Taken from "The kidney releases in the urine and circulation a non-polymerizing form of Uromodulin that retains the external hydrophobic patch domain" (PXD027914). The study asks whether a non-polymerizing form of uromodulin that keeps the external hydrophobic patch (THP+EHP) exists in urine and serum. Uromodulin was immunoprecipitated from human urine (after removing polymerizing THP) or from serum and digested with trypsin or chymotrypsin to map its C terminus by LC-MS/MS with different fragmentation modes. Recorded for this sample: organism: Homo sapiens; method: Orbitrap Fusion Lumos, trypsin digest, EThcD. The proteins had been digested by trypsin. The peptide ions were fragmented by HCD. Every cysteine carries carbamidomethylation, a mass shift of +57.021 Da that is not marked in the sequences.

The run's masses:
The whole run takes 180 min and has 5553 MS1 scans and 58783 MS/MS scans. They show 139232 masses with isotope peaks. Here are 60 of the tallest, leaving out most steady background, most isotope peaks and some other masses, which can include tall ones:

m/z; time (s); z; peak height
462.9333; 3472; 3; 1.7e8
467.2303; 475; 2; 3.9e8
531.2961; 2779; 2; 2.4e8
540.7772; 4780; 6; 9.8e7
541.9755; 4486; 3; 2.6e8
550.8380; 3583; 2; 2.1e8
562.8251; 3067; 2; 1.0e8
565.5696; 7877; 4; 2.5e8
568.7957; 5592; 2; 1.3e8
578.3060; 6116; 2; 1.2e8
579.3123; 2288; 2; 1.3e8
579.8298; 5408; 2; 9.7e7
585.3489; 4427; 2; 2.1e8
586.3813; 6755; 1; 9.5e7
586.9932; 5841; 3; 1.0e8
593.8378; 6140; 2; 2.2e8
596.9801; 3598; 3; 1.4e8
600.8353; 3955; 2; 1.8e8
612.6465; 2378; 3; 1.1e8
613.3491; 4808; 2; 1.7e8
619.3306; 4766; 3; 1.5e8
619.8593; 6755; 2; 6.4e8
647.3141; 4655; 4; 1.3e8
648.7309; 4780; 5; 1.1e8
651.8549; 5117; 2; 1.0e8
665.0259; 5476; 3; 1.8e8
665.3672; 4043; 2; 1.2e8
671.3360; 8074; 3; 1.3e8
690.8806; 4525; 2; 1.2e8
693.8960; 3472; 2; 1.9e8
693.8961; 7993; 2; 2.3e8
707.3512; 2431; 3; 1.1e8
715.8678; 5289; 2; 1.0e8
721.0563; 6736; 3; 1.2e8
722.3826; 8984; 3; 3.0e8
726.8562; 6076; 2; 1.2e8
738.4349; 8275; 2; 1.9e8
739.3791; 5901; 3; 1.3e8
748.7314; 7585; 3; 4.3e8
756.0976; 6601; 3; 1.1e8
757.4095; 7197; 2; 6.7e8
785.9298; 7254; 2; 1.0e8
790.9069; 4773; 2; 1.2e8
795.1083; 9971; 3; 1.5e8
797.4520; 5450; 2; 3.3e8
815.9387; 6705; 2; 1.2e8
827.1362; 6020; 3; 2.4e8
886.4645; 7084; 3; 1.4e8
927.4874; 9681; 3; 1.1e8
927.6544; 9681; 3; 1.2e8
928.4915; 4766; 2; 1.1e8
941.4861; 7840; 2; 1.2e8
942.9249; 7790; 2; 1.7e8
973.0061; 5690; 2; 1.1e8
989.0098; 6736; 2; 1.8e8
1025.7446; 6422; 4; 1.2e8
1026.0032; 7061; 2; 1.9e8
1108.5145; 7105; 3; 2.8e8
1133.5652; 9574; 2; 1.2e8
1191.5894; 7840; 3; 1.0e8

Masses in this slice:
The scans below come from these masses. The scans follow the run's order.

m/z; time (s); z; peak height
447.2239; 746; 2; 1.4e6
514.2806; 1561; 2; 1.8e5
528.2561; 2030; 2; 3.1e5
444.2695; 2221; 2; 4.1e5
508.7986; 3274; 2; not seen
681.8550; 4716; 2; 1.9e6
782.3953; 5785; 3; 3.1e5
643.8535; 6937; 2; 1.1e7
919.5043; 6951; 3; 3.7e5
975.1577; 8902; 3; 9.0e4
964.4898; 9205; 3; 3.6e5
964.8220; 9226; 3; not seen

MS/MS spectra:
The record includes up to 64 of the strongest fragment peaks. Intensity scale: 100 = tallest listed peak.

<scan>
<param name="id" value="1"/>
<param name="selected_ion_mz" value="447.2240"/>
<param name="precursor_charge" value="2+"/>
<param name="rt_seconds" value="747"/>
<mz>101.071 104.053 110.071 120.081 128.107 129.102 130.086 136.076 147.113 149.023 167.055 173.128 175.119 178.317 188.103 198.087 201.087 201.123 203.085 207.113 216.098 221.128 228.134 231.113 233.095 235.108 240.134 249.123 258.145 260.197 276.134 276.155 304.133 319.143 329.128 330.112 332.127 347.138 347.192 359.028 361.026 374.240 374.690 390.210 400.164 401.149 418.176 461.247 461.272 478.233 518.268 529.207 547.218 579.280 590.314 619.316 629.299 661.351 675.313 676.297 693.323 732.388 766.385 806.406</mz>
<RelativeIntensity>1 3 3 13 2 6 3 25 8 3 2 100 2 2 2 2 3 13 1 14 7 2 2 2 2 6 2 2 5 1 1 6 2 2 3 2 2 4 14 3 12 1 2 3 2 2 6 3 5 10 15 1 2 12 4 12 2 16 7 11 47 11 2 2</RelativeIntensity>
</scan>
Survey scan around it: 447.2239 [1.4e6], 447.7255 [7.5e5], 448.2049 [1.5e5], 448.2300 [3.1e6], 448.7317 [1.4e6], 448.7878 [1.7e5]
Top hit: SLNTMAEK
Confidence: firm
Ions assigned: 104.053 -> immonium M, 129.102 -> y1-H2O, 130.086 -> y1-NH3, 147.113 -> y1, 173.128 -> a2, 188.103 -> internal-NT-CO, 198.087 -> internal-NT-H2O, 201.087 -> internal-AE, 201.123 -> b2, 203.085 -> internal-MA, 216.098 -> internal-NT, 228.134 -> internal-LN, 233.095 -> internal-TM, 258.145 -> y2-H2O, 276.155 -> y2, 304.133 -> internal-TMA, 329.128 -> internal-NTM-H2O, 332.127 -> internal-MAE, 347.138 -> internal-NTM, 347.192 -> y3, 418.176 -> internal-NTMA, 478.233 -> y4, 579.280 -> y5, 675.313 -> y6-H2O, 676.297 -> y6-NH3, 693.323 -> y6, 806.406 -> y7

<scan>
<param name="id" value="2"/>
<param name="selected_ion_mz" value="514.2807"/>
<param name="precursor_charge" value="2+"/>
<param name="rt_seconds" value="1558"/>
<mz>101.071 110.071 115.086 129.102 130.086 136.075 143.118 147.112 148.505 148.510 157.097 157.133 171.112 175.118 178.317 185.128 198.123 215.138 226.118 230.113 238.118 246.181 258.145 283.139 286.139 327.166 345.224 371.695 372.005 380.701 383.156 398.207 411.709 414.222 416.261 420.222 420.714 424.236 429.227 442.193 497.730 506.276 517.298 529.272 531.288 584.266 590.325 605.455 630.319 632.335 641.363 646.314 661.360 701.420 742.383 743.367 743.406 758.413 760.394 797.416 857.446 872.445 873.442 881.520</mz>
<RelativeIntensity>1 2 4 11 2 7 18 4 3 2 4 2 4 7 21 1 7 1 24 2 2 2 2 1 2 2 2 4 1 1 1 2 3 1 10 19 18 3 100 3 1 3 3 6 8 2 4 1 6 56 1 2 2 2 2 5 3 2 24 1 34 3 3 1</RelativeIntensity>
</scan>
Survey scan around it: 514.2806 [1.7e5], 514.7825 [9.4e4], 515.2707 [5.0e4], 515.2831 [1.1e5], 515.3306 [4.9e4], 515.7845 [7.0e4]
Top hit: GIPQTDAAVR
Confidence: firm
Ions assigned: 101.071 -> immonium Q, 143.118 -> a2, 171.112 -> b2, 175.118 -> y1, 198.123 -> internal-PQ-CO, 226.118 -> internal-PQ, 230.113 -> internal-QT, 327.166 -> internal-PQT, 345.224 -> y3, 371.695 -> y7-H2O^2+, 380.701 -> y7^2+, 416.261 -> y4, 420.222 -> y8-H2O^2+, 420.714 -> y8-NH3^2+, 429.227 -> y8^2+, 442.193 -> internal-PQTD, 531.288 -> y5, 584.266 -> internal-PQTDAA, 632.335 -> y6, 742.383 -> y7-H2O, 743.367 -> y7-NH3, 760.394 -> y7, 857.446 -> y8

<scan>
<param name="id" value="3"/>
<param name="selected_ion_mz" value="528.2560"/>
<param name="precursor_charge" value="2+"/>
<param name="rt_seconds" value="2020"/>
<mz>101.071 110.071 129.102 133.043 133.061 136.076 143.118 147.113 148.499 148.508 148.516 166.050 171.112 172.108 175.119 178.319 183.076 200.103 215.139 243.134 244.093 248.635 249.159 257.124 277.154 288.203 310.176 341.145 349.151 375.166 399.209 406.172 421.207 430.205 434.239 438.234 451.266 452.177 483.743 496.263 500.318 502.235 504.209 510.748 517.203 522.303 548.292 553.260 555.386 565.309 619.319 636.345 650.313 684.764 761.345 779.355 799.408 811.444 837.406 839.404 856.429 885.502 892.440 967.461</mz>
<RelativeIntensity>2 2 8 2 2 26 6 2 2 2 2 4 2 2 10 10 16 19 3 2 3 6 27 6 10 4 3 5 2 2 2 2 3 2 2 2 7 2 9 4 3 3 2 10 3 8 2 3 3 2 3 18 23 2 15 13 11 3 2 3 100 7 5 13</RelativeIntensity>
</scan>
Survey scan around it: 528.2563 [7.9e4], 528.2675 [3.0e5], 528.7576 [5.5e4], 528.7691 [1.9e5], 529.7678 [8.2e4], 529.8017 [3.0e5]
Top hit: YLEPDQYK
Confidence: firm
Ions assigned: 101.071 -> immonium Q, 129.102 -> y1-H2O, 136.076 -> immonium Y, 147.113 -> y1, 249.159 -> a2, 277.154 -> b2, 310.176 -> y2, 341.145 -> internal-PDQ, 421.207 -> y3-NH3, 438.234 -> y3, 504.209 -> internal-PDQY, 553.260 -> y4, 650.313 -> y5, 761.345 -> y6-H2O, 779.355 -> y6, 892.440 -> y7
Likely also present: AQGYNAYIR (2+), giving 175.119 -> y1, 200.103 -> b2, 257.124 -> b3, 288.203 -> y2, 451.266 -> y3, 522.303 -> y4, 636.345 -> y5, 799.408 -> y6, 856.429 -> y7

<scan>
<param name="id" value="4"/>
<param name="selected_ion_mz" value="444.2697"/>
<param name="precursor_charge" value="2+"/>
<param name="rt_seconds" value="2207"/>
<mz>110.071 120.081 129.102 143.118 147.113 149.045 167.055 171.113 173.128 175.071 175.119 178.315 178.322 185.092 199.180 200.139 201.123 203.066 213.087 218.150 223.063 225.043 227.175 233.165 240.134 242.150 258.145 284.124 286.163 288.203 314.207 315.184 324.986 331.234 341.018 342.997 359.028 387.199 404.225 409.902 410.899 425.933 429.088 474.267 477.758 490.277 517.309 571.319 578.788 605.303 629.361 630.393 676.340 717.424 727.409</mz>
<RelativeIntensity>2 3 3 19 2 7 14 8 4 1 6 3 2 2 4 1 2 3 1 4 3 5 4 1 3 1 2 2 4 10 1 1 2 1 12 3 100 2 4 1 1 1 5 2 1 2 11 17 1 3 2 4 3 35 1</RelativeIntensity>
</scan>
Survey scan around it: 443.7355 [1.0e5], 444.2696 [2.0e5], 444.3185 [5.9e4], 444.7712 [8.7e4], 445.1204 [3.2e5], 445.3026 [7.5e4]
Top hit: AVSLLQTR
Confidence: firm
Ions assigned: 143.118 -> a2, 171.113 -> b2, 175.119 -> y1, 240.134 -> b3-H2O, 258.145 -> b3, 314.207 -> internal-SLL, 387.199 -> y3-NH3, 404.225 -> y3, 517.309 -> y4, 630.393 -> y5, 717.424 -> y6

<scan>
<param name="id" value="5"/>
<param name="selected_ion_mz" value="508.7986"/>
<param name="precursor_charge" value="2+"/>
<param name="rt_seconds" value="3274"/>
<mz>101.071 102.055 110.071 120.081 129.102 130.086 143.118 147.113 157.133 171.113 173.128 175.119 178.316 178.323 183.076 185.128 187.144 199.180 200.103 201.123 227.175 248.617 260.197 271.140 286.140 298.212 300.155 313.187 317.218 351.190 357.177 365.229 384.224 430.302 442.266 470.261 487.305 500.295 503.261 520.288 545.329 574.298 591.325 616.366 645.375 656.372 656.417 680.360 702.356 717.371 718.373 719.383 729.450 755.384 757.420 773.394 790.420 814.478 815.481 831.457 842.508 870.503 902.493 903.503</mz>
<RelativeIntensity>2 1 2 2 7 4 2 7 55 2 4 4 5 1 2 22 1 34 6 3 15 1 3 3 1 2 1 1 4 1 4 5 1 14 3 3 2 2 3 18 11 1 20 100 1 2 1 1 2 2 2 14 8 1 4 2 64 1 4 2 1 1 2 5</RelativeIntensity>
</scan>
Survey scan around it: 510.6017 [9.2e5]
Top hit: LIAQAPTFR
Confidence: firm
Ions assigned: 101.071 -> immonium Q, 120.081 -> immonium F, 175.119 -> y1, 199.180 -> a2, 227.175 -> b2, 271.140 -> internal-AQA, 298.212 -> b3, 313.187 -> internal-IAQ, 351.190 -> y6-H2O^2+, 384.224 -> internal-IAQA, 503.261 -> y4-NH3, 520.288 -> y4, 574.298 -> y5-NH3, 591.325 -> y5, 702.356 -> y6-NH3, 719.383 -> y6, 773.394 -> y7-NH3, 790.420 -> y7, 903.503 -> y8

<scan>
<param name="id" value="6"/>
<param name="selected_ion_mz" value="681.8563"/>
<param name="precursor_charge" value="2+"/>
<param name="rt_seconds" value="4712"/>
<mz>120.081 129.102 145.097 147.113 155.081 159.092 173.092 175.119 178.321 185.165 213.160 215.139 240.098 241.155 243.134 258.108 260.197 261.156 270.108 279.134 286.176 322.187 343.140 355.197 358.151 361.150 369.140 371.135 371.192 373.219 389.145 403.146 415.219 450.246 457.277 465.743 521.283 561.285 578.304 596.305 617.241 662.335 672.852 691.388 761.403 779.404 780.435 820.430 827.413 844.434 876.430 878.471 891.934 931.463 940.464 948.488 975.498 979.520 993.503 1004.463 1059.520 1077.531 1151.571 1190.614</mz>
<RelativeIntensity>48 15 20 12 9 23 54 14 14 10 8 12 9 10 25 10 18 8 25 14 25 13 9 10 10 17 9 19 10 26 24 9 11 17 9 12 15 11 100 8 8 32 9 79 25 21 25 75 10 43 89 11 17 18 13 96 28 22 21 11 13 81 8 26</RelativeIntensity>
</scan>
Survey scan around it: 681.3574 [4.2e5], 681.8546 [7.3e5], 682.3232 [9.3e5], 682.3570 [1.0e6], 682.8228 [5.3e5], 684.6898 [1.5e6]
Top hit: TALEQELGAQFR
Confidence: firm
Ions assigned: 120.081 -> immonium F, 145.097 -> a2, 155.081 -> b2-H2O, 173.092 -> b2, 175.119 -> y1, 215.139 -> internal-LE-CO, 240.098 -> internal-EQ-H2O, 243.134 -> internal-LE, 258.108 -> internal-EQ, 286.176 -> b3, 322.187 -> y2, 371.192 -> internal-LEQ, 415.219 -> b4, 450.246 -> y3, 465.743 -> y8-H2O^2+, 521.283 -> y4, 578.304 -> y5, 672.852 -> precursor-H2O^2+, 691.388 -> y6, 820.430 -> y7, 931.463 -> y8-NH3, 948.488 -> y8, 1059.520 -> y9-H2O, 1077.531 -> y9, 1190.614 -> y10

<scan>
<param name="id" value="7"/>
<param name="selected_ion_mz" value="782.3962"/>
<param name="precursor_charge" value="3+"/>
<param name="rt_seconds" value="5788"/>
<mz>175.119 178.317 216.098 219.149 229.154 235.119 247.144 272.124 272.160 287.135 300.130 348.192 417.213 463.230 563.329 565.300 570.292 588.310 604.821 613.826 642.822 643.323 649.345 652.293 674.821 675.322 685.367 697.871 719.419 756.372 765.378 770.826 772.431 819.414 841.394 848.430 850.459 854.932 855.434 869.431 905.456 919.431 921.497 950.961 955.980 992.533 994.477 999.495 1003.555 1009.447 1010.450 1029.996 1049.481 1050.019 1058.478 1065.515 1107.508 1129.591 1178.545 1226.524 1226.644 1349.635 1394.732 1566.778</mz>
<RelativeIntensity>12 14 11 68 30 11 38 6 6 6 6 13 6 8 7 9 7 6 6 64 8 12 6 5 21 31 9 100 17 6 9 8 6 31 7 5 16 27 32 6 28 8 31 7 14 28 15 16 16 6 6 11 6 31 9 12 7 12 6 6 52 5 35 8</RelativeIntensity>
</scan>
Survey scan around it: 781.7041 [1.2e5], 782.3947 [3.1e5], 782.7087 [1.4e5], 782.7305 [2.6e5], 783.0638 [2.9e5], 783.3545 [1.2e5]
Top hit: FVTSTTAAGDPAPHAAMGVFAGIR
Confidence: firm
Ions assigned: 175.119 -> y1, 219.149 -> a2, 235.119 -> internal-PH, 247.144 -> b2, 348.192 -> b3, 417.213 -> b4-H2O, 563.329 -> y5, 565.300 -> y11^2+, 613.826 -> y12^2+, 649.345 -> y13^2+, 697.871 -> y14^2+, 719.419 -> y7, 819.414 -> y17^2+, 850.459 -> y8, 854.932 -> y18^2+, 855.434 -> y18^2+ isotope, 905.456 -> y19^2+, 921.497 -> y9, 955.980 -> y20^2+, 992.533 -> y10, 999.495 -> y21^2+, 1050.019 -> y22^2+, 1129.591 -> y11, 1226.644 -> y12, 1394.732 -> y14, 1566.778 -> y16

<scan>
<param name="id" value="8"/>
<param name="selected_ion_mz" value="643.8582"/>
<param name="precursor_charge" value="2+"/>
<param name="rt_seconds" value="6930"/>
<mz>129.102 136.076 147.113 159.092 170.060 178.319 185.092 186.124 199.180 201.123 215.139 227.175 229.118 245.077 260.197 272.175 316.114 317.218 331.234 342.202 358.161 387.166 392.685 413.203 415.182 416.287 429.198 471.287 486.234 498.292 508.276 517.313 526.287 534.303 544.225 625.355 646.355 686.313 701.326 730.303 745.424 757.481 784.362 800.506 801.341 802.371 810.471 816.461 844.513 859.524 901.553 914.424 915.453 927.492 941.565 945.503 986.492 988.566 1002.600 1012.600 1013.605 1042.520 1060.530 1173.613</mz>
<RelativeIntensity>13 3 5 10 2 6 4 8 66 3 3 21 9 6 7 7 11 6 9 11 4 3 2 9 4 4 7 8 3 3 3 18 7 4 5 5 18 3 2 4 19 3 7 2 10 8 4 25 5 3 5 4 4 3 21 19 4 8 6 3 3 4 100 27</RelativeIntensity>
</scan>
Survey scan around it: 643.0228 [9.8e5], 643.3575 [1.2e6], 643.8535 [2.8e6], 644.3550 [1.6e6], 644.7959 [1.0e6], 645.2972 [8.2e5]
Top hit: ILDEAVEWALK
Confidence: good
Ions assigned: 129.102 -> y1-H2O, 147.113 -> y1, 159.092 -> immonium W, 199.180 -> a2, 201.123 -> internal-LD-CO, 227.175 -> b2, 229.118 -> internal-LD, 245.077 -> internal-DE, 260.197 -> y2, 316.114 -> internal-DEA, 331.234 -> y3, 342.202 -> b3, 358.161 -> internal-LDE, 387.166 -> internal-EWA, 415.182 -> internal-DEAV, 429.198 -> internal-LDEA, 486.234 -> internal-AVEW, 517.313 -> y4, 646.355 -> y5, 745.424 -> y6, 816.461 -> y7, 927.492 -> y8-H2O, 945.503 -> y8, 1042.520 -> y9-H2O, 1060.530 -> y9, 1173.613 -> y10

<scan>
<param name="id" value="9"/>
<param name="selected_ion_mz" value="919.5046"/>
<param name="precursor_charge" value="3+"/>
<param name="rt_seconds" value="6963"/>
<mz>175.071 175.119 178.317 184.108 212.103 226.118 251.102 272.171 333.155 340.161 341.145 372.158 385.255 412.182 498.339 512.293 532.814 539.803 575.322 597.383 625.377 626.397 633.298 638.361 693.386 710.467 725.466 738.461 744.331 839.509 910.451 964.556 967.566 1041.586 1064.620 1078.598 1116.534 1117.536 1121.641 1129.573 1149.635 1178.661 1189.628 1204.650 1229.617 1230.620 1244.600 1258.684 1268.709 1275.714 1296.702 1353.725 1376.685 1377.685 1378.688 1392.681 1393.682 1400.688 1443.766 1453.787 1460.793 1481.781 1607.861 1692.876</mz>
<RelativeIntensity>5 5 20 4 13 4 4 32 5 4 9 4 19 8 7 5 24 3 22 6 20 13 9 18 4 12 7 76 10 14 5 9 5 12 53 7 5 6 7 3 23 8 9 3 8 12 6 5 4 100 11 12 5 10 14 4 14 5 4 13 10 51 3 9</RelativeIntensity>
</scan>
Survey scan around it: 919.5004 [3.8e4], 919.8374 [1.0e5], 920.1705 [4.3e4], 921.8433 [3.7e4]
Top hit: RNLQILPENAFGQPNPQNVQIIPR
Confidence: firm
Ions assigned: 175.119 -> y1, 184.108 -> b3-NH3^2+, 212.103 -> internal-PN, 226.118 -> internal-QP, 272.171 -> y2, 333.155 -> internal-NAF, 340.161 -> internal-QPN, 341.145 -> internal-PEN, 385.255 -> y3, 412.182 -> internal-PENA, 498.339 -> y4, 512.293 -> b4, 532.814 -> y9^2+, 539.803 -> b9^2+, 575.322 -> b10^2+, 597.383 -> a5, 625.377 -> b5, 626.397 -> y5, 638.361 -> y11^2+, 710.467 -> a6, 725.466 -> y6, 738.461 -> b6, 839.509 -> y7, 964.556 -> b8, 967.566 -> y8, 1064.620 -> y9, 1078.598 -> b9, 1121.641 -> a10, 1149.635 -> b10, 1178.661 -> y10, 1258.684 -> y11-NH3, 1268.709 -> a11, 1275.714 -> y11, 1296.702 -> b11, 1353.725 -> b12, 1443.766 -> y13-NH3, 1453.787 -> a13, 1460.793 -> y13, 1481.781 -> b13, 1607.861 -> y14, 1692.876 -> b15

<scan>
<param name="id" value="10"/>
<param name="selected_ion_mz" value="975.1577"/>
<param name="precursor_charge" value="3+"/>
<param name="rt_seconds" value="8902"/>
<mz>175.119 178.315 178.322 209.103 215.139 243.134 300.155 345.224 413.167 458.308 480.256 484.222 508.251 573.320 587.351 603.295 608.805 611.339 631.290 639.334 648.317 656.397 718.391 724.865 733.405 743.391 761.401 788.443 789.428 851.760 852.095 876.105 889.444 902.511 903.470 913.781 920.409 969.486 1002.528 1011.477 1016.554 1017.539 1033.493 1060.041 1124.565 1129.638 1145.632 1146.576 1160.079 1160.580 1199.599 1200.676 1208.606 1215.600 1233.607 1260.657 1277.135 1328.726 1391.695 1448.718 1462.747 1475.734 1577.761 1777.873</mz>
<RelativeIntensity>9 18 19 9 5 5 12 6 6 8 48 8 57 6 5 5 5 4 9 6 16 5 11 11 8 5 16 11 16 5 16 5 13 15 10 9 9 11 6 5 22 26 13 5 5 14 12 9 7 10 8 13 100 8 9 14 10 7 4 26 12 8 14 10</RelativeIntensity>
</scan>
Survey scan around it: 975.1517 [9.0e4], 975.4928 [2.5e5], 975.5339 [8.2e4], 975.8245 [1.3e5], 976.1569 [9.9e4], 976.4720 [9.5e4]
Top hit: LADAHPAEDLLSLEGMDKDLAMELAVR
Confidence: firm
Ions assigned: 175.119 -> y1, 209.103 -> internal-AH, 215.139 -> internal-LE-CO, 243.134 -> internal-LE, 300.155 -> b3, 345.224 -> y3, 413.167 -> internal-PAED, 458.308 -> y4, 480.256 -> a5, 508.251 -> b5, 573.320 -> y10^2+, 587.351 -> y5, 639.334 -> internal-PAEDLL, 718.391 -> y6, 724.865 -> y13^2+, 789.428 -> y7, 889.444 -> y16^2+, 902.511 -> y8, 913.781 -> y25^3+, 920.409 -> b9, 969.486 -> precursor-NH3^3+, 1002.528 -> y18^2+, 1011.477 -> b19^2+, 1017.539 -> y9, 1033.493 -> b10, 1060.041 -> y19^2+, 1124.565 -> y20^2+, 1145.632 -> y10, 1146.576 -> b11, 1160.079 -> y21^2+, 1160.580 -> y21^2+ isotope, 1199.599 -> y22-H2O^2+, 1208.606 -> y22^2+, 1215.600 -> b12-H2O, 1233.607 -> b12, 1260.657 -> y11, 1277.135 -> y23^2+, 1391.695 -> y12, 1448.718 -> y13, 1475.734 -> b14, 1577.761 -> y14, 1777.873 -> y16

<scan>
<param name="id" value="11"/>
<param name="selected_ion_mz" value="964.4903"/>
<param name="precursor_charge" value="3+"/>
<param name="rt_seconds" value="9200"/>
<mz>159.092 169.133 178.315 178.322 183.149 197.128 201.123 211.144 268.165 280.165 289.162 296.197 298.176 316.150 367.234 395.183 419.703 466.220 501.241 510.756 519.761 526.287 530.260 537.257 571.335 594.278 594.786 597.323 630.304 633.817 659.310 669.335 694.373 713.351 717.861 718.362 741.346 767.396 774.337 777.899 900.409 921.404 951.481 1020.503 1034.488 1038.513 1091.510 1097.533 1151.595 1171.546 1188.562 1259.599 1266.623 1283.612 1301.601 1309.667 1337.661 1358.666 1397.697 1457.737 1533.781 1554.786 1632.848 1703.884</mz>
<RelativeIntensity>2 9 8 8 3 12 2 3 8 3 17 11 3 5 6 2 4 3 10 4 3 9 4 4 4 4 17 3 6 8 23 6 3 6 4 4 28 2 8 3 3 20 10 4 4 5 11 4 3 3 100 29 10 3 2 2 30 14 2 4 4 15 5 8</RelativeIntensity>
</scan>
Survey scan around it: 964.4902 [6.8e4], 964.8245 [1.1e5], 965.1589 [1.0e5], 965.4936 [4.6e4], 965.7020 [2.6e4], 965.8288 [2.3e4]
Top hit: AWHAAGFPLSLDAPVVEPGAFVGTPDNR
Confidence: firm
Ions assigned: 159.092 -> immonium W, 169.133 -> internal-PV-CO, 183.149 -> internal-PL-CO, 197.128 -> internal-PV, 201.123 -> internal-LS, 211.144 -> internal-PL, 268.165 -> internal-APV, 280.165 -> internal-PLS-H2O, 289.162 -> y2, 296.197 -> internal-PVV, 298.176 -> internal-PLS, 316.150 -> internal-SLD, 367.234 -> internal-APVV, 395.183 -> b3, 419.703 -> b8^2+, 466.220 -> b4, 501.241 -> y4, 510.756 -> b10-H2O^2+, 519.761 -> b10^2+, 526.287 -> internal-PLSLD, 537.257 -> b5, 594.278 -> b6, 597.323 -> internal-PLSLDA, 630.304 -> y12^2+, 633.817 -> b12^2+, 659.310 -> y6, 669.335 -> b13^2+, 713.351 -> a7, 717.861 -> b14^2+, 718.362 -> b14^2+ isotope, 741.346 -> b7, 767.396 -> b15^2+, 777.899 -> y15^2+, 951.481 -> b9, 1020.503 -> b10-H2O, 1038.513 -> b10, 1151.595 -> b11, 1259.599 -> y12, 1266.623 -> b12, 1309.667 -> a13, 1337.661 -> b13, 1358.666 -> y13, 1457.737 -> y14, 1533.781 -> b15, 1554.786 -> y15, 1632.848 -> b16

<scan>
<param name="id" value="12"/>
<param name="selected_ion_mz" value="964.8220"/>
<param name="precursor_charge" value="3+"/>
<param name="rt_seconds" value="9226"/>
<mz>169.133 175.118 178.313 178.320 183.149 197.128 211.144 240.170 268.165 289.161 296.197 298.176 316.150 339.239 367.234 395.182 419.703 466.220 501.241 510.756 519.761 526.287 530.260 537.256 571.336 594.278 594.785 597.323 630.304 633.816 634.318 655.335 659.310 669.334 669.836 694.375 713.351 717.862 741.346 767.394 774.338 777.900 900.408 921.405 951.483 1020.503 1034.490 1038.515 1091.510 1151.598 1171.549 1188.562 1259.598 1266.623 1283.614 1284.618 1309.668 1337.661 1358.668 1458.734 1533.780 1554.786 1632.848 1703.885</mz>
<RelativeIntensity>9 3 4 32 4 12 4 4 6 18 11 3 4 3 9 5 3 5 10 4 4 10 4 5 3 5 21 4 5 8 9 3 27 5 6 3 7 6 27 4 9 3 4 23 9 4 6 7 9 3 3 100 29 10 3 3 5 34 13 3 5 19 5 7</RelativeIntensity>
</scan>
Top hit: AWHAAGFPLSLDAPVVEPGAFVGTPDNR at M+1
Confidence: firm
Ions assigned: 169.133 -> internal-PV-CO, 175.118 -> y1, 183.149 -> internal-PL-CO, 197.128 -> internal-PV, 211.144 -> internal-PL, 268.165 -> internal-APV, 289.161 -> y2, 296.197 -> internal-PVV, 298.176 -> internal-PLS, 316.150 -> internal-SLD, 367.234 -> internal-APVV, 395.182 -> b3, 419.703 -> b8^2+, 466.220 -> b4, 501.241 -> y4, 510.756 -> b10-H2O^2+, 519.761 -> b10^2+, 526.287 -> internal-PLSLD, 537.256 -> b5, 594.278 -> b6, 597.323 -> internal-PLSLDA, 630.304 -> y12^2+, 633.816 -> b12^2+, 634.318 -> b12^2+ isotope, 659.310 -> y6, 669.334 -> b13^2+, 669.836 -> b13^2+ isotope, 713.351 -> a7, 717.862 -> b14^2+, 741.346 -> b7, 767.394 -> b15^2+, 777.900 -> y15^2+, 951.483 -> b9, 1020.503 -> b10-H2O, 1038.515 -> b10, 1151.598 -> b11, 1259.598 -> y12, 1266.623 -> b12, 1309.668 -> a13, 1337.661 -> b13, 1358.668 -> y13, 1533.780 -> b15, 1554.786 -> y15, 1632.848 -> b16

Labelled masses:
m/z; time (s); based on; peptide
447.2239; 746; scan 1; SLNTMAEK
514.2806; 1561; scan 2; GIPQTDAAVR
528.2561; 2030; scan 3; YLEPDQYK
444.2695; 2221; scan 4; AVSLLQTR
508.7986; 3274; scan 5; LIAQAPTFR
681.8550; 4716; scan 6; TALEQELGAQFR
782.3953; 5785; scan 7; FVTSTTAAGDPAPHAAMGVFAGIR
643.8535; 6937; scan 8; ILDEAVEWALK
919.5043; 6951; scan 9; RNLQILPENAFGQPNPQNVQIIPR
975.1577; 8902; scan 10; LADAHPAEDLLSLEGMDKDLAMELAVR
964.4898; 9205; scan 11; AWHAAGFPLSLDAPVVEPGAFVGTPDNR
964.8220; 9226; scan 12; AWHAAGFPLSLDAPVVEPGAFVGTPDNR at M+1